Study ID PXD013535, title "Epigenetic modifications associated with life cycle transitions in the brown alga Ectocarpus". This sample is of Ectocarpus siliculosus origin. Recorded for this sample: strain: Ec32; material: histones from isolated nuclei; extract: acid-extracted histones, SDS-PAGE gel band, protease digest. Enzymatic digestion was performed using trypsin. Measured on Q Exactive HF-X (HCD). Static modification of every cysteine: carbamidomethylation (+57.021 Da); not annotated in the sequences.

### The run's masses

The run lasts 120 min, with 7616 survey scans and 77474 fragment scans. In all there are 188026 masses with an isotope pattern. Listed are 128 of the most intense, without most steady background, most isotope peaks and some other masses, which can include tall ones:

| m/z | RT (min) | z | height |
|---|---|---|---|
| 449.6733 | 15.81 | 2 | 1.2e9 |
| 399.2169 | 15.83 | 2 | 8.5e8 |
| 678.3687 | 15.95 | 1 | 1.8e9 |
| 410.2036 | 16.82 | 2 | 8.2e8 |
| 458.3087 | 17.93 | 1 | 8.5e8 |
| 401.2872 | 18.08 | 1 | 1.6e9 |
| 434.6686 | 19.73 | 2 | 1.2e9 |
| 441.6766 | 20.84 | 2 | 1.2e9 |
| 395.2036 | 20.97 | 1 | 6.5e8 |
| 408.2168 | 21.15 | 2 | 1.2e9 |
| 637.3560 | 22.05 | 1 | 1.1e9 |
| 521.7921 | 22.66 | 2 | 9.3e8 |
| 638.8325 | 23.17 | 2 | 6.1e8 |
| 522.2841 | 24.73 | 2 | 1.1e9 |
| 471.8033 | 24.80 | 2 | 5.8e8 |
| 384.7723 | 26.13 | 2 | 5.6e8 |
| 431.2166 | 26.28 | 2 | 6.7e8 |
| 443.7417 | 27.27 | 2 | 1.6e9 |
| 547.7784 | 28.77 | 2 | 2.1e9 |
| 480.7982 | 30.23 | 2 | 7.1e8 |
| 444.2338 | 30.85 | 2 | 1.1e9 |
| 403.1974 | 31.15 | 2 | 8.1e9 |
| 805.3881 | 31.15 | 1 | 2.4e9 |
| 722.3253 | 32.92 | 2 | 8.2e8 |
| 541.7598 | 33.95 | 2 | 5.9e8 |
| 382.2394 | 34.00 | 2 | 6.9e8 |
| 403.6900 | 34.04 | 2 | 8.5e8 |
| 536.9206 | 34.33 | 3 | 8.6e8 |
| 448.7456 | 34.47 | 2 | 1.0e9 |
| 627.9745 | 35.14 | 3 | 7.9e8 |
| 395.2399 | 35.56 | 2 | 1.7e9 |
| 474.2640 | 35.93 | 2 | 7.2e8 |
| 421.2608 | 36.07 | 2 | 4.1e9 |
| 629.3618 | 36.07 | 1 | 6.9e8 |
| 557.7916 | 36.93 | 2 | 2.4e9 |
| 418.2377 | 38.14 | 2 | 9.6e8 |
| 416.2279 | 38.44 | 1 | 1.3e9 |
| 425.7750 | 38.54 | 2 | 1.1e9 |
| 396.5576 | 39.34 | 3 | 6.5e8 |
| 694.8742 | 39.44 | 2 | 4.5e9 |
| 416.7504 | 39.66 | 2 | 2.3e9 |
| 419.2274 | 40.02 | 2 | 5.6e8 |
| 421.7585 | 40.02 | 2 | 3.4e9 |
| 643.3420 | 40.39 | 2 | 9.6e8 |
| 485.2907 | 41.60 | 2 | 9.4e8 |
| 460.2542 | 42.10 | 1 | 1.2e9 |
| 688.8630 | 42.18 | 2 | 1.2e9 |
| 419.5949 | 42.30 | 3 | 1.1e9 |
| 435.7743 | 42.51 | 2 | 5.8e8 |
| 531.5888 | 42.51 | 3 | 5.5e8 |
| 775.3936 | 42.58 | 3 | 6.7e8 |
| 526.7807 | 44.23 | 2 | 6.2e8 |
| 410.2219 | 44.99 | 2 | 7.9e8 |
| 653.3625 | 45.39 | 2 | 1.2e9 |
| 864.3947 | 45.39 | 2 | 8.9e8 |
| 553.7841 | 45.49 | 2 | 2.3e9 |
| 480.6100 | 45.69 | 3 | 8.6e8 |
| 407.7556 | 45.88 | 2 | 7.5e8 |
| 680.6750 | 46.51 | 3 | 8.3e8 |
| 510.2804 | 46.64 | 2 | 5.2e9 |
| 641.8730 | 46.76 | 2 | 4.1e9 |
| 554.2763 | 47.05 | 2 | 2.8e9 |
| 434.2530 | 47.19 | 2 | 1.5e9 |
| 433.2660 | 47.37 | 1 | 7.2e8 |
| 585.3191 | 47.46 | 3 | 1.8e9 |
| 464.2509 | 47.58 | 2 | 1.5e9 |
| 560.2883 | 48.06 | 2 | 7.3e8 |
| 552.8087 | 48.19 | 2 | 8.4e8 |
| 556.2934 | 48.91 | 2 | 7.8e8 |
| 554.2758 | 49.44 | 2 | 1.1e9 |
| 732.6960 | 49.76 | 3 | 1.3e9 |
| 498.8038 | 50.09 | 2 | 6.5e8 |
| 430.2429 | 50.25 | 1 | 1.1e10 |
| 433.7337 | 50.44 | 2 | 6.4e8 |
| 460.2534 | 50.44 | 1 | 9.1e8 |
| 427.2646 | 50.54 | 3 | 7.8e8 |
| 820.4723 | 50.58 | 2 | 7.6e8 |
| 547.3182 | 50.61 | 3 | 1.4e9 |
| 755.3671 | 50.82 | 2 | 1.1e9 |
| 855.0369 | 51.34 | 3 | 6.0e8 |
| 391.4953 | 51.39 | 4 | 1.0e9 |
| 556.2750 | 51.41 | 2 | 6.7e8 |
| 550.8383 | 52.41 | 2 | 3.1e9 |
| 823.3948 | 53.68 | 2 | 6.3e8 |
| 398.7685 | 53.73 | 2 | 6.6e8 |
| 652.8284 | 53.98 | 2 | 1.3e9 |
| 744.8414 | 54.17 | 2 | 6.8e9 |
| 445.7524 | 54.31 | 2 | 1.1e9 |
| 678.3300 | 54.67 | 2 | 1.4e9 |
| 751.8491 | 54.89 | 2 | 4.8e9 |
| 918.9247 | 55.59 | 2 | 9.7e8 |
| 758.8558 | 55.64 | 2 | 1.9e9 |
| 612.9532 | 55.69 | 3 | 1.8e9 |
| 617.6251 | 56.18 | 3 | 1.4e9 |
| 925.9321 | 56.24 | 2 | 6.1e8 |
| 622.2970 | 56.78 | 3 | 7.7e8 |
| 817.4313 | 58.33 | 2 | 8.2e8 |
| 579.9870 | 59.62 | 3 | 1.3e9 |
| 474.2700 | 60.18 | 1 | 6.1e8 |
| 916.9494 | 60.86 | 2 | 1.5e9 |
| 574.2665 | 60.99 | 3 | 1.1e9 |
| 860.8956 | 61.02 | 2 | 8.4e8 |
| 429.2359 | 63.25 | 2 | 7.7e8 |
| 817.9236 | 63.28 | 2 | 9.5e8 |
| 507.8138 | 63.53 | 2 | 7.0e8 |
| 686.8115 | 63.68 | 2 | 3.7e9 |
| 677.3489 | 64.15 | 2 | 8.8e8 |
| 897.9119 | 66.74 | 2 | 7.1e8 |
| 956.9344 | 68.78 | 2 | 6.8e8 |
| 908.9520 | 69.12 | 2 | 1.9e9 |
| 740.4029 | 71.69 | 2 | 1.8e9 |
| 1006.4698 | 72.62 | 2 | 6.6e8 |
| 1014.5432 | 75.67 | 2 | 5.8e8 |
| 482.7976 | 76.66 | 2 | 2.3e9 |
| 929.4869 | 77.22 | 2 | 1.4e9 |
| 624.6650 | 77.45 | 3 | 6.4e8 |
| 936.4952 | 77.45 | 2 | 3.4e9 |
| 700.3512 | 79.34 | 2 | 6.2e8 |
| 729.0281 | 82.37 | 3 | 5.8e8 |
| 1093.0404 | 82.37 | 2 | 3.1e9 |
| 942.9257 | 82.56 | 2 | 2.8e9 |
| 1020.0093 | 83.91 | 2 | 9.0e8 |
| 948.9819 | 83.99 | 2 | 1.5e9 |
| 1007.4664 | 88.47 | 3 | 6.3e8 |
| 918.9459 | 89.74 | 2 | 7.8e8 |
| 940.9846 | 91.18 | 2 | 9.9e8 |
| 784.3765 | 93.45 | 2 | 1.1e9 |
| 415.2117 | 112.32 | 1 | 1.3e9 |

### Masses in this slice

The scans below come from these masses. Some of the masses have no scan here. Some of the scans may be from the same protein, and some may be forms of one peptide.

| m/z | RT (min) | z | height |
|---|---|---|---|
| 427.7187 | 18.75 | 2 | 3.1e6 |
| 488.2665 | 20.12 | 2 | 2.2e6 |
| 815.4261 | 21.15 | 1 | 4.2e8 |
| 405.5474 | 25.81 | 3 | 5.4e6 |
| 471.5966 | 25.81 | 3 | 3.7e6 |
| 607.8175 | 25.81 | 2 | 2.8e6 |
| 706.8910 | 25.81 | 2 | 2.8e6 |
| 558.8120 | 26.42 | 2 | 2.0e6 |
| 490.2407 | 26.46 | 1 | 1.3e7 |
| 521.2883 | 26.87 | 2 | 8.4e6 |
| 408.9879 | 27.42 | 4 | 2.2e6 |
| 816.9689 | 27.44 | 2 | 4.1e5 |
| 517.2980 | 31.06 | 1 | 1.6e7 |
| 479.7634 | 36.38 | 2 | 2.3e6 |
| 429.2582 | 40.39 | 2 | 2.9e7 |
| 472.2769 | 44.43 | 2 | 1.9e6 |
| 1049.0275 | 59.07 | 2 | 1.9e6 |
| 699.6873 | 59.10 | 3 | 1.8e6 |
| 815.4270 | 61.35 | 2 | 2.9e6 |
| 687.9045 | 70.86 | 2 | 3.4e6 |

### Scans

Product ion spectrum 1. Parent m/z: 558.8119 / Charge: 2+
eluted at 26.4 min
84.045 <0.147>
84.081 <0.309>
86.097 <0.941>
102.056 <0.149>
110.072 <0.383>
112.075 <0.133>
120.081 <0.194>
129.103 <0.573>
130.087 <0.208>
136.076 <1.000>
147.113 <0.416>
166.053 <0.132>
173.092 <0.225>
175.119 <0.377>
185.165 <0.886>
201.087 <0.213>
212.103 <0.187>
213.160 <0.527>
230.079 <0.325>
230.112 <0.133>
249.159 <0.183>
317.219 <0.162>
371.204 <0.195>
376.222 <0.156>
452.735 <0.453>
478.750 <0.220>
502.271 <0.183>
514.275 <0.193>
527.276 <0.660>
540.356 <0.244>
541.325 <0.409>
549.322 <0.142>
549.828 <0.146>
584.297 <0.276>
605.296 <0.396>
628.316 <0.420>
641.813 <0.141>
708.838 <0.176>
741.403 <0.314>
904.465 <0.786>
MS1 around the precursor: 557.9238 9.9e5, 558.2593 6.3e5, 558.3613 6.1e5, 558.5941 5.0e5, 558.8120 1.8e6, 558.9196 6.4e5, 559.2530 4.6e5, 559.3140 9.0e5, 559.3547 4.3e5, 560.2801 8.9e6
Assignment: IVYINHTTR
Reliability: 0.99
Other possibilities: none close
Protein: Ubiquitin-protein ligase (Esi_0086_0094, D7G818)
Annotation:
  175.119 y1
  514.275 y4
  628.316 y5
  741.403 y6
  371.204 y6(2+)
  904.465 y7
  452.735 y7(2+)
  502.271 y8(2+)
  213.160 b2
  376.222 b3
  185.165 a2
  86.097 Imm-L/I
  110.072 Imm-H
  136.076 Imm-Y

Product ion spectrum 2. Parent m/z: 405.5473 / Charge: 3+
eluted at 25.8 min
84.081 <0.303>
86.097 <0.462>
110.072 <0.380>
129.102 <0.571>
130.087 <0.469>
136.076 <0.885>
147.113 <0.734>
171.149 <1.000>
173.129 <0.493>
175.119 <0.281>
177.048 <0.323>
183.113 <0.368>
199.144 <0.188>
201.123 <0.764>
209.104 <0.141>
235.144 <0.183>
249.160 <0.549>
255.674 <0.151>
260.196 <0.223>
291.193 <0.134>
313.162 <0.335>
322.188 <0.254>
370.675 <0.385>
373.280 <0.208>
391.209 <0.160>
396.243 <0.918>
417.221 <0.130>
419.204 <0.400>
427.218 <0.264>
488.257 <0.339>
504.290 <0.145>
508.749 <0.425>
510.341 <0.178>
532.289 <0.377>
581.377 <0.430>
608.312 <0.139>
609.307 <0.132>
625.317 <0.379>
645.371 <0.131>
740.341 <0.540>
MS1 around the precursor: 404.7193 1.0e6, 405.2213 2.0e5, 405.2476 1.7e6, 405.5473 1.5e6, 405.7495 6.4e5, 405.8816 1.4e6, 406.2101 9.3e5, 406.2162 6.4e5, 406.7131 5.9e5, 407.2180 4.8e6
Assignment: VVYIDHANQR
Reliability: 0.99
Other possibilities: none close
Protein: Ubiquitin-protein ligase (Esi_0086_0094, D7G818)
Annotation:
  175.119 y1
  417.221 y3
  488.257 y4
  625.317 y5
  313.162 y5(2+)
  740.341 y6
  370.675 y6(2+)
  427.218 y7(2+)
  508.749 y8(2+)
  199.144 b2
  171.149 a2
  209.104 internal HA
  86.097 Imm-L/I
  110.072 Imm-H
  136.076 Imm-Y

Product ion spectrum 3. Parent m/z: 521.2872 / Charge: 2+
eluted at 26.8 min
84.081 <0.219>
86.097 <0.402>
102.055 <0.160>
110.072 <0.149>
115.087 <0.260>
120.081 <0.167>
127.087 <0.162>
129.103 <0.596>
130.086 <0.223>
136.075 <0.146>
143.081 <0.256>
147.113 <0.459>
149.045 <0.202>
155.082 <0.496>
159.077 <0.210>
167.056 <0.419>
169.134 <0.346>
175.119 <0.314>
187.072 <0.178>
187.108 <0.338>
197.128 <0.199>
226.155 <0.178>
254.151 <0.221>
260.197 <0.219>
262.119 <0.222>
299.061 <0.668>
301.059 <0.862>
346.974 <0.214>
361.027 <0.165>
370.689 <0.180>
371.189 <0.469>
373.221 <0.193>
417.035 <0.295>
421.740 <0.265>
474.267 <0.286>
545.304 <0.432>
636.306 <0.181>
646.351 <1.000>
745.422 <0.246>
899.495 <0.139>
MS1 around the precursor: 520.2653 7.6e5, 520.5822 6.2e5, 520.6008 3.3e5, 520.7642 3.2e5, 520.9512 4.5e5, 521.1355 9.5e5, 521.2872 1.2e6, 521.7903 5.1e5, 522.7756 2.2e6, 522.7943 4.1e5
Assignment: AAGPVTATPTR
Reliability: 0.99
Other possibilities: none close
Protein: Ubiquitin-protein ligase (Esi_0086_0094, D7G818)
Annotation:
  175.119 y1
  373.221 y3
  474.267 y4
  545.304 y5
  646.351 y6
  745.422 y7
  421.740 y8(2+)
  899.495 y9
  143.081 b2
  115.087 a2
  254.151 internal GPV

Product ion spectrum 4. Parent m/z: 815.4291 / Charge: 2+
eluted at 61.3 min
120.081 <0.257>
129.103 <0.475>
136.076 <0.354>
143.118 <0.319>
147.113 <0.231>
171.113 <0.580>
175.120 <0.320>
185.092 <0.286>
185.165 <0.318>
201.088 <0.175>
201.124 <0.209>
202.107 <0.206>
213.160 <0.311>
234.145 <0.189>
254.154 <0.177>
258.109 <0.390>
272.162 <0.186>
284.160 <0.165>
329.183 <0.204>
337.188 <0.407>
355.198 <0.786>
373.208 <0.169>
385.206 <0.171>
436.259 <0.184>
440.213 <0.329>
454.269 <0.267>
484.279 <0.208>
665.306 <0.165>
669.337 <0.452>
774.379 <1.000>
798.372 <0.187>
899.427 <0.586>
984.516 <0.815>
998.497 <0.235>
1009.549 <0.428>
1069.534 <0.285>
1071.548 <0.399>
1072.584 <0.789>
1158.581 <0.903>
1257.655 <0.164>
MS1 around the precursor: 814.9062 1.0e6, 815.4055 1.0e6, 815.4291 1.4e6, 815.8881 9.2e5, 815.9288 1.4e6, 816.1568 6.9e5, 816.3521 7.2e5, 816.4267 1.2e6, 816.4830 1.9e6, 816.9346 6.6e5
Assignment: AVTTVSSPLPAGWESK
Reliability: 0.99
Other possibilities: none close
Protein: Ubiquitin-protein ligase (Esi_0086_0094, D7G818)
Annotation:
  147.113 y1
  234.145 y2
  774.379 y7
  984.516 y9
  1071.548 y10
  1158.581 y11
  1257.655 y12
  171.113 b2
  272.162 b3
  373.208 b4
  129.103 y1-H2O
  355.198 b4-H2O
  454.269 b5-H2O
  143.118 a2
  185.092 internal SP
  201.124 internal VT
  385.206 internal SSPL
  436.259 internal PLPAG

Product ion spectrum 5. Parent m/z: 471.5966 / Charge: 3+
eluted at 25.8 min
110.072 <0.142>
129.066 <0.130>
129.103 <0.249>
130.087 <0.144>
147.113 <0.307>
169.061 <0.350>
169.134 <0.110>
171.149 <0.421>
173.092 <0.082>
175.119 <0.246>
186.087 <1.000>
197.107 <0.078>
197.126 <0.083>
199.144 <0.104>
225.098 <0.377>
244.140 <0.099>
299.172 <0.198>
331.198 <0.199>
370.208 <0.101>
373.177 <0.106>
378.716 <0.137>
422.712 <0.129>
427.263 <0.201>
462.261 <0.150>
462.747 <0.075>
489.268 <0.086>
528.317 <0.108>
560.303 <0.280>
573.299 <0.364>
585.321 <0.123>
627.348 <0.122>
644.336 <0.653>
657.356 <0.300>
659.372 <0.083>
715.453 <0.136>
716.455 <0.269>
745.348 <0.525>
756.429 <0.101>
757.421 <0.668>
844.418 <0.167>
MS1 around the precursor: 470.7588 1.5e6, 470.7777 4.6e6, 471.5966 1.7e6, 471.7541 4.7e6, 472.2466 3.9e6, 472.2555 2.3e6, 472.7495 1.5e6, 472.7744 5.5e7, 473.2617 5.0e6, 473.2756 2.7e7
Assignment: KGVATAEPVASAPSK
Reliability: 0.99
Other possibilities: none close
Protein: Ubiquitin-protein ligase (Esi_0086_0094, D7G818)
Annotation:
  147.113 y1
  331.198 y3
  489.268 y5
  560.303 y6
  659.372 y7
  756.429 y8
  378.716 y8(2+)
  528.317 b6
  657.356 b7
  129.103 y1-H2O
  130.087 y1-NH3

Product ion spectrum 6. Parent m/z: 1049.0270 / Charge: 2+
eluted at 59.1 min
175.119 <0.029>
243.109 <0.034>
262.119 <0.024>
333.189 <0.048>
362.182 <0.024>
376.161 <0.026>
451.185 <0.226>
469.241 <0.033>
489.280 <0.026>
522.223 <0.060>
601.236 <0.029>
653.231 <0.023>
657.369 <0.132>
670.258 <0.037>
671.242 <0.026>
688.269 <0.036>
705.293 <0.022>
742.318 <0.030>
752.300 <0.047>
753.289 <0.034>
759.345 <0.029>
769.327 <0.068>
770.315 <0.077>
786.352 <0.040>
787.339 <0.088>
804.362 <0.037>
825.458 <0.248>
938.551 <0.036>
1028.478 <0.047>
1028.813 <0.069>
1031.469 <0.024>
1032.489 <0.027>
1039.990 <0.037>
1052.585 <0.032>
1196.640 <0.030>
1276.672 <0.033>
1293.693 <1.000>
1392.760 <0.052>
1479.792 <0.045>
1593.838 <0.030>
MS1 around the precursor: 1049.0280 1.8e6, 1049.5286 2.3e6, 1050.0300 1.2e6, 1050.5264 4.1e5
Assignment: GANFNNSVPGSNLPAPAGVASR
Reliability: 0.99
Other possibilities: none close
Protein: Ubiquitin-protein ligase (Esi_0086_0094, D7G818)
Annotation:
  175.119 y1
  333.189 y3
  489.280 y5
  657.369 y7
  825.458 y9
  938.551 y10
  1052.585 y11
  1196.640 y13
  1293.693 y14
  1392.760 y15
  1479.792 y16
  1593.838 y17
  243.109 b3
  705.293 b7
  804.362 b8
  1276.672 y14-NH3
  601.236 b6-NH3
  688.269 b7-NH3
  786.352 b8-H2O
  787.339 b8-NH3
  262.119 internal NF
  376.161 internal NFN
  469.241 internal PGSNL

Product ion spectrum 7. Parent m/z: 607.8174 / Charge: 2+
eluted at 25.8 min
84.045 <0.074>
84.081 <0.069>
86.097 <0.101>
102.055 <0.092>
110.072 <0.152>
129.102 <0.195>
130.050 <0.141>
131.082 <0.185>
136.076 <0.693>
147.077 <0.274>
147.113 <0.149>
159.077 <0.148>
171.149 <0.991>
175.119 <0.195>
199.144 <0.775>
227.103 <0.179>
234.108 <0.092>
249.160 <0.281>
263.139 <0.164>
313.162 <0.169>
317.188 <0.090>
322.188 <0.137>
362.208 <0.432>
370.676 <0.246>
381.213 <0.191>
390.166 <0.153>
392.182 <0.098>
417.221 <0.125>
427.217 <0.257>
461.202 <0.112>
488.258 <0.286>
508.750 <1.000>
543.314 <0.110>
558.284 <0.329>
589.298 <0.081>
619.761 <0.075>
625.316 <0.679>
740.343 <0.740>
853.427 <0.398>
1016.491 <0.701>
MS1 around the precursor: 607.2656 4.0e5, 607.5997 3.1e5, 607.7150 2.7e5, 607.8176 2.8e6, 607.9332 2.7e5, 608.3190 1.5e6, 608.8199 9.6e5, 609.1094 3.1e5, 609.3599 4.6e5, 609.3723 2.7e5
The same neutral mass as scan 2, in a different charge state and at about the same time. Shared peaks include scan 2's y3, y4, y5, y5(2+), y6, y6(2+), y7(2+) and y8(2+).
Assignment: VVYIDHANQR
Reliability: 0.99
Other possibilities: none close
Protein: Ubiquitin-protein ligase (Esi_0086_0094, D7G818)
Annotation:
  175.119 y1
  417.221 y3
  488.258 y4
  625.316 y5
  313.162 y5(2+)
  740.343 y6
  370.676 y6(2+)
  853.427 y7
  427.217 y7(2+)
  1016.491 y8
  508.750 y8(2+)
  558.284 y9(2+)
  199.144 b2
  362.208 b3
  171.149 a2
  263.139 internal VY
  392.182 internal YID
  84.045 Imm-Q-NH3
  86.097 Imm-L/I
  110.072 Imm-H
  136.076 Imm-Y

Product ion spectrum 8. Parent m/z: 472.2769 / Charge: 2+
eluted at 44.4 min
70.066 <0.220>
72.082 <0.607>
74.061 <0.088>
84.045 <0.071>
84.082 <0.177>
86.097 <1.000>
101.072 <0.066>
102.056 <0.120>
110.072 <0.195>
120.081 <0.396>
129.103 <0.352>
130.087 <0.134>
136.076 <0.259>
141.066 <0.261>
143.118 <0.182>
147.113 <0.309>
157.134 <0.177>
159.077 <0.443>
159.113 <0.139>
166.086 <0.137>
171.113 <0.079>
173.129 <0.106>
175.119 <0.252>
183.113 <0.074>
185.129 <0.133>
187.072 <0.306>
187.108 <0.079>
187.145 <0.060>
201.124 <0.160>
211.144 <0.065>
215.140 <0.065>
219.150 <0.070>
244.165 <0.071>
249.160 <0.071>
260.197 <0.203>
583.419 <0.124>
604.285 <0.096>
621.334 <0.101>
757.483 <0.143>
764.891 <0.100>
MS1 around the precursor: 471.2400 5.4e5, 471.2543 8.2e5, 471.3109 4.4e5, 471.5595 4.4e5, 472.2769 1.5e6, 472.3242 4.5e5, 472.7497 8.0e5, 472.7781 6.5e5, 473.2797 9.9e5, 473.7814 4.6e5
Assignment: GESSPLILK
Reliability: 0.98
Other possibilities: none close
Protein: Ubiquitin-protein ligase (Esi_0086_0094, D7G818)
Annotation:
  147.113 y1
  260.197 y2
  583.419 y5
  757.483 y7
  187.072 b2
  129.103 y1-H2O
  130.087 y1-NH3
  159.077 a2
  70.066 Imm-P
  84.045 Imm-E-H2O
  84.082 Imm-K-NH3
  86.097 Imm-L/I
  102.056 Imm-E

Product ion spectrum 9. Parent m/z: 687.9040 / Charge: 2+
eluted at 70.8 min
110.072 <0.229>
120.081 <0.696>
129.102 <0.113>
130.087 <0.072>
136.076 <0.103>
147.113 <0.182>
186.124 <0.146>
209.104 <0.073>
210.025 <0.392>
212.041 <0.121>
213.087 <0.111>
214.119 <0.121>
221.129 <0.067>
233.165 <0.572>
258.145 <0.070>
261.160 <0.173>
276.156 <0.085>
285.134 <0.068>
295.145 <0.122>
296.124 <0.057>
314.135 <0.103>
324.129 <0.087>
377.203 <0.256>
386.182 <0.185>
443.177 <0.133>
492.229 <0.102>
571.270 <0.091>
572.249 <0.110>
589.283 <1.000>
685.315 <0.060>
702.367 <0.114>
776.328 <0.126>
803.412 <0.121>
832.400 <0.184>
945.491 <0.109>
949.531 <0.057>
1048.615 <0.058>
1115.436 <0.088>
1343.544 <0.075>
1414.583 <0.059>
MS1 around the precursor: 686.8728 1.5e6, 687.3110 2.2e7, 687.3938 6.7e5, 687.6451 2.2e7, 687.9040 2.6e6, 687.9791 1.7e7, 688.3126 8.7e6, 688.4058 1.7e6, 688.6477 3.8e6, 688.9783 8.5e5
Assignment: NVIVTYLTGPGLK
Reliability: 0.90
Other possibilities: none close
Protein: Ubiquitin-protein ligase (Esi_0086_0094, D7G818)
Annotation:
  147.113 y1
  949.531 y9
  1048.615 y10
  214.119 b2
  129.102 y1-H2O
  130.087 y1-NH3
  186.124 a2
  136.076 Imm-Y

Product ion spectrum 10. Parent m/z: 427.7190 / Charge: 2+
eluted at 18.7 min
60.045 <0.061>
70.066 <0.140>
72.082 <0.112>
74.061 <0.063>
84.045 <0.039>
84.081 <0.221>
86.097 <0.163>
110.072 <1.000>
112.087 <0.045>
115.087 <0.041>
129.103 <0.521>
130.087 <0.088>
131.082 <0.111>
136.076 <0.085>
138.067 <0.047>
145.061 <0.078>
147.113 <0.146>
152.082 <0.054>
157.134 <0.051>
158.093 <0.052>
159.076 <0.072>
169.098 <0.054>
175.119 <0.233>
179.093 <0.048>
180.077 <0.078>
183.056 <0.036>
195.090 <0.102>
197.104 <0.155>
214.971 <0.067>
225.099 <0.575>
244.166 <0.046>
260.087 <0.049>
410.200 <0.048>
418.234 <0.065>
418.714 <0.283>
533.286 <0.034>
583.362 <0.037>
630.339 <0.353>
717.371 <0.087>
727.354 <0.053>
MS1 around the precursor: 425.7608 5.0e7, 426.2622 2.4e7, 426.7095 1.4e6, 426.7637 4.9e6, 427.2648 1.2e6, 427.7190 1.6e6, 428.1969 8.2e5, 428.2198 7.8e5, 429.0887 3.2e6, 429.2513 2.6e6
Assignment: HSPMVQR
Reliability: 0.99
Other possibilities: none close
Protein: Uncharacterized protein (Esi_0134_0019, D7FJI2)
Annotation:
  175.119 y1
  533.286 y4
  630.339 y5
  717.371 y6
  225.099 b2
  158.093 y1-NH3
  197.104 a2
  418.714 p-H2O(2+)
  60.045 Imm-S
  70.066 Imm-P
  72.082 Imm-V
  84.045 Imm-Q-NH3
  110.072 Imm-H
  112.087 Imm-R-NH3

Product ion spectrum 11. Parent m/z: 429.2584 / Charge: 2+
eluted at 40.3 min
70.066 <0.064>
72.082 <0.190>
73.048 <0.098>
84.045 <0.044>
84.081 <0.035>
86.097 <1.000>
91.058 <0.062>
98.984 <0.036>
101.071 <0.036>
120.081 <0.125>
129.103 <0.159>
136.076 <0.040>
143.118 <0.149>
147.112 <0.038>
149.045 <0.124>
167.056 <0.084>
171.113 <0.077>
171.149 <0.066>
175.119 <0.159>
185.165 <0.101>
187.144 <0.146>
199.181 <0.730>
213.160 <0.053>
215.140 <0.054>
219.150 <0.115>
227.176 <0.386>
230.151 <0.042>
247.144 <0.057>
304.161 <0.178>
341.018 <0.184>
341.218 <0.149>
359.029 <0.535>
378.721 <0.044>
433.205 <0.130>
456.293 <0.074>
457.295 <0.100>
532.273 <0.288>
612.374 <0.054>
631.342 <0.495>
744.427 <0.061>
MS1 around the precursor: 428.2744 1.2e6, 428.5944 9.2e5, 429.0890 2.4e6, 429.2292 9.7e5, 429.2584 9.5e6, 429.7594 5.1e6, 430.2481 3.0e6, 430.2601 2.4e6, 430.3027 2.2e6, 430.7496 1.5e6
Assignment: LLVVEER
Reliability: 0.95
Other possibilities: none close
Protein: Uncharacterized protein (Esi_0134_0019, D7FJI2)
Annotation:
  175.119 y1
  304.161 y2
  433.205 y3
  532.273 y4
  631.342 y5
  744.427 y6
  227.176 b2
  199.181 a2
  185.165 internal LV-CO
  213.160 internal LV
  72.082 Imm-V
  84.045 Imm-E-H2O
  86.097 Imm-L/I

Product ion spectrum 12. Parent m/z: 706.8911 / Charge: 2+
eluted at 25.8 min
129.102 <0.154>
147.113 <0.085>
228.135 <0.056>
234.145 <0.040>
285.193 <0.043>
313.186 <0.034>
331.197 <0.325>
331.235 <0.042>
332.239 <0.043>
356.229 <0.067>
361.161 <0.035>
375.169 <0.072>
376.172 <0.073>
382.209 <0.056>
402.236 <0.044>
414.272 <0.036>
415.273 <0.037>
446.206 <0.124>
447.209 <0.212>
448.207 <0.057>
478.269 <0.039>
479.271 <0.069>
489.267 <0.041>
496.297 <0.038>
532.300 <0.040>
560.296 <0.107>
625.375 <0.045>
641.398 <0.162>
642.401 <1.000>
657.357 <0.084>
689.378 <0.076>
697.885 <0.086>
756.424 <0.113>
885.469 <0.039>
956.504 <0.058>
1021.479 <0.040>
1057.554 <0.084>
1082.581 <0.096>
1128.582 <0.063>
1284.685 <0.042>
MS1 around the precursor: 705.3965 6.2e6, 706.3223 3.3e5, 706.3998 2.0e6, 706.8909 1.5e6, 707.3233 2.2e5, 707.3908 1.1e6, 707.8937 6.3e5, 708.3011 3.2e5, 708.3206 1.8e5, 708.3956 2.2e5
The same neutral mass as scan 5, in a different charge state and at about the same time. Recurring here: that scan's b7, y1, y3, y5 and y8.
Assignment: KGVATAEPVASAPSK
Reliability: 0.99
Other possibilities: none close
Protein: Ubiquitin-protein ligase (Esi_0086_0094, D7G818)
Annotation:
  147.113 y1
  234.145 y2
  331.197 y3
  402.236 y4
  489.267 y5
  756.424 y8
  885.469 y9
  956.504 y10
  1057.554 y11
  1128.582 y12
  1284.685 y14
  285.193 b3
  356.229 b4
  657.357 b7
  1082.581 b12
  129.102 y1-H2O
  313.186 y3-H2O
  697.885 p-H2O(2+)
  228.135 internal GVA

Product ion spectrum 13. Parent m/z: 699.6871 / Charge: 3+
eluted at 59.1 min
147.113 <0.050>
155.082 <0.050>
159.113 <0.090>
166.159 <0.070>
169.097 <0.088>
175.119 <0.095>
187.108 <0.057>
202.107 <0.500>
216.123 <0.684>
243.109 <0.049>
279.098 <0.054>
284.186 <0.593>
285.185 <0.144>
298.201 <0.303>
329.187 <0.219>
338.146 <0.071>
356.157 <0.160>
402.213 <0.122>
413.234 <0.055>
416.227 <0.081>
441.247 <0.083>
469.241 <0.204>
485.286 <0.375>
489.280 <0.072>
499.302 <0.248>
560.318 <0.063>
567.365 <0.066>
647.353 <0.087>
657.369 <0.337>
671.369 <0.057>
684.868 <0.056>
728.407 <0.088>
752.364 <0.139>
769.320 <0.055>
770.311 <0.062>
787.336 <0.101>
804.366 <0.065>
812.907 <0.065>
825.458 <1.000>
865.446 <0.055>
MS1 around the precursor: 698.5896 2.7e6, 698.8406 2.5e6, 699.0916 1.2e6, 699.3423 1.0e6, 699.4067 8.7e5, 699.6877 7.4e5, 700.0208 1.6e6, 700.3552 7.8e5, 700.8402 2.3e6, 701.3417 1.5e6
Same neutral mass as scan 6, at another charge and at about the same time. Recurring here: scan 6's b3, b8, y1, y5, y7 and y9.
Assignment: GANFNNSVPGSNLPAPAGVASR
Reliability: 0.90
Other possibilities: none close
Protein: Ubiquitin-protein ligase (Esi_0086_0094, D7G818)
Annotation:
  175.119 y1
  489.280 y5
  560.318 y6
  657.369 y7
  329.187 y7(2+)
  728.407 y8
  825.458 y9
  413.234 y9(2+)
  647.353 y14(2+)
  243.109 b3
  804.366 b8
  787.336 b8-NH3
  356.157 internal PGSN
  469.241 internal PGSNL

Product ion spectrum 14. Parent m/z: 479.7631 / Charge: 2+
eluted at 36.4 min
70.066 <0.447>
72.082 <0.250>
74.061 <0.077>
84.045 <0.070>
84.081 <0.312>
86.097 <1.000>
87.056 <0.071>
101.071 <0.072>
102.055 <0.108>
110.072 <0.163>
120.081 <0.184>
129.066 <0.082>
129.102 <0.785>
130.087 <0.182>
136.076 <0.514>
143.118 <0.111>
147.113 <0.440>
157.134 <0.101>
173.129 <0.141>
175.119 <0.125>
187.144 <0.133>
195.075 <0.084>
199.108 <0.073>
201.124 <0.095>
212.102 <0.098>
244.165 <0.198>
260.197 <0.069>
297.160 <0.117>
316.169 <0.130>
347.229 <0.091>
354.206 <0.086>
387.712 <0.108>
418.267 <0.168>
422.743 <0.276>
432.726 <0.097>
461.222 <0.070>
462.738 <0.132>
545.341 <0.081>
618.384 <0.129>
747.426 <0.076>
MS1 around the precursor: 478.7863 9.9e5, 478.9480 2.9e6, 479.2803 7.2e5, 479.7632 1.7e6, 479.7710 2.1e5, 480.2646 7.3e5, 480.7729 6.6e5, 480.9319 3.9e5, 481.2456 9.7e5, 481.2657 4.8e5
Assignment: NPESLASIK
Reliability: 0.99
Other possibilities: none close
Protein: Ubiquitin-protein ligase (Esi_0086_0094, D7G818)
Annotation:
  147.113 y1
  260.197 y2
  347.229 y3
  418.267 y4
  618.384 y6
  747.426 y7
  422.743 y8(2+)
  212.102 b2
  129.102 y1-H2O
  130.087 y1-NH3
  201.124 y4-NH3(2+)
  195.075 b2-NH3
  87.056 a1
  70.066 Imm-P
  84.045 Imm-E-H2O
  84.081 Imm-K-NH3
  86.097 Imm-L/I
  102.055 Imm-E

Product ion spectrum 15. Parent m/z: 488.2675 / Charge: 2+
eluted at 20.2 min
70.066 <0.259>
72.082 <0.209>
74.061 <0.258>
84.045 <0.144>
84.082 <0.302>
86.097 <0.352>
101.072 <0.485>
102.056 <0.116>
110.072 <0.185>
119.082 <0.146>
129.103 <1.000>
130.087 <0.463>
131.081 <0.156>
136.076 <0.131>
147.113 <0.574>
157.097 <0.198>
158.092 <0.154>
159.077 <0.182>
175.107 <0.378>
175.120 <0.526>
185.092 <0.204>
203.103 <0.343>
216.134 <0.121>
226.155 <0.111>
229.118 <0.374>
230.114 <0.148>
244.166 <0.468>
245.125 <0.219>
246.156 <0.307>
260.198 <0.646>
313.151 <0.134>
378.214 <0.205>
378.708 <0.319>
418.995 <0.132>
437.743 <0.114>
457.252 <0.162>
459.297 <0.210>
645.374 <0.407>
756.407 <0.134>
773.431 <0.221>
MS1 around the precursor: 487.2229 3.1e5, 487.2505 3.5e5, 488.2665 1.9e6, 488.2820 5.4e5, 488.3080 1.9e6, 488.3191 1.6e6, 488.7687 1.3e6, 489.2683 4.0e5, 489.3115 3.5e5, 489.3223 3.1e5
Assignment: TTQWSKPK
Reliability: 0.99
Other possibilities: none close
Protein: Ubiquitin-protein ligase (Esi_0086_0094, D7G818)
Annotation:
  147.113 y1
  244.166 y2
  459.297 y4
  645.374 y5
  773.431 y6
  437.743 y7(2+)
  203.103 b2
  129.103 y1-H2O
  130.087 y1-NH3
  226.155 y2-H2O
  756.407 y6-NH3
  378.214 y6-H2O(2+)
  378.708 y6-NH3(2+)
  185.092 b2-H2O
  313.151 b3-H2O
  74.061 a1
  175.107 a2
  216.134 internal SK
  230.114 internal TQ
  70.066 Imm-P
  84.045 Imm-Q-NH3
  84.082 Imm-K-NH3
  101.072 Imm-Q

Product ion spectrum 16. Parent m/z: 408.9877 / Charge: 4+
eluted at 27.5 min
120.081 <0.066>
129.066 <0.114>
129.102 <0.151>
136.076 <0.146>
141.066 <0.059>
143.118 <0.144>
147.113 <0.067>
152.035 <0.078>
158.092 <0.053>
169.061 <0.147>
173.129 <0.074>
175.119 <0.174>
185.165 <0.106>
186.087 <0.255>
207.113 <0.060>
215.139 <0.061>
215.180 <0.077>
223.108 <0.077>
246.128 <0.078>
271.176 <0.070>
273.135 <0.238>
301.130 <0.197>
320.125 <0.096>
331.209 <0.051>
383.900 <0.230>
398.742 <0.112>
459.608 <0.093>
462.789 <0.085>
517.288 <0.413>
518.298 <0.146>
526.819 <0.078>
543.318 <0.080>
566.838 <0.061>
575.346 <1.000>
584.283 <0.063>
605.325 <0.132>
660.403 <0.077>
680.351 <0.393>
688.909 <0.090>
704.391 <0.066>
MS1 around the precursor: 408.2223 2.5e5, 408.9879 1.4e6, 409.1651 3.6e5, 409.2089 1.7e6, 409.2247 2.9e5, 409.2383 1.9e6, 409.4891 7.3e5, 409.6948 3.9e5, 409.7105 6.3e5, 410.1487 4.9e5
Assignment: GQAGGLPQKPRPLSAR
Reliability: 0.99
Other possibilities: none close
Protein: Ubiquitin-protein ligase (Esi_0086_0094, D7G818)
Annotation:
  175.119 y1
  543.318 y5
  398.742 y7(2+)
  462.789 y8(2+)
  526.819 y9(2+)
  575.346 y10(2+)
  383.900 y10(3+)
  660.403 y12(2+)
  688.909 y13(2+)
  459.608 y13(3+)
  186.087 b2
  566.838 y10-NH3(2+)
  169.061 b2-NH3
  158.092 a2
  129.066 internal AG

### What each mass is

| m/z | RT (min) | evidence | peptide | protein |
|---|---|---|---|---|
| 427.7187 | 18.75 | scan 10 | HSPMVQR | Uncharacterized protein (D7FJI2) |
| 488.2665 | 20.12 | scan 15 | TTQWSKPK | Ubiquitin-protein ligase (D7G818) |
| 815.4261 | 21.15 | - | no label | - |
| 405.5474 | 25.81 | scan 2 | VVYIDHANQR | Ubiquitin-protein ligase (D7G818) |
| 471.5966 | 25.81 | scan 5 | KGVATAEPVASAPSK | Ubiquitin-protein ligase (D7G818) |
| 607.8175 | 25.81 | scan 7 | VVYIDHANQR | Ubiquitin-protein ligase (D7G818) |
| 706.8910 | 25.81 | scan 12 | KGVATAEPVASAPSK | Ubiquitin-protein ligase (D7G818) |
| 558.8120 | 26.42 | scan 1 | IVYINHTTR | Ubiquitin-protein ligase (D7G818) |
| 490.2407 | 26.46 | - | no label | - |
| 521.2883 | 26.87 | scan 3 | AAGPVTATPTR | Ubiquitin-protein ligase (D7G818) |
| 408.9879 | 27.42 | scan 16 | GQAGGLPQKPRPLSAR | Ubiquitin-protein ligase (D7G818) |
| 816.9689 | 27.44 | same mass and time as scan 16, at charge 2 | GQAGGLPQKPRPLSAR | Ubiquitin-protein ligase (D7G818) |
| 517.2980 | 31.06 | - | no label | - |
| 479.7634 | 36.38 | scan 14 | NPESLASIK | Ubiquitin-protein ligase (D7G818) |
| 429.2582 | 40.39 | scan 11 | LLVVEER | Uncharacterized protein (D7FJI2) |
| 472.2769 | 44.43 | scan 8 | GESSPLILK | Ubiquitin-protein ligase (D7G818) |
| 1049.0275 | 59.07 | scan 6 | GANFNNSVPGSNLPAPAGVASR | Ubiquitin-protein ligase (D7G818) |
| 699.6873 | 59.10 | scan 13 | GANFNNSVPGSNLPAPAGVASR | Ubiquitin-protein ligase (D7G818) |
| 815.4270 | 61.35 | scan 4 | AVTTVSSPLPAGWESK | Ubiquitin-protein ligase (D7G818) |
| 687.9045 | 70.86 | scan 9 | NVIVTYLTGPGLK | Ubiquitin-protein ligase (D7G818) |

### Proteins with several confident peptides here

- Scans 1, 2, 3, 4, 5, 6, 7, 8, 9, 12, 13, 14, 15 and 16: 11 peptides of Ubiquitin-protein ligase (Esi_0086_0094, D7G818). These scans cover residues 81-97, 102-116, 142-152, 155-192, 198-207, 215-230, 331-339, 973-985 and 1046-1054 of its 1413 residues.
- Scans 10 and 11: 2 peptides of Uncharacterized protein (Esi_0134_0019, D7FJI2). These scans cover residues 509-522 of its 580 residues.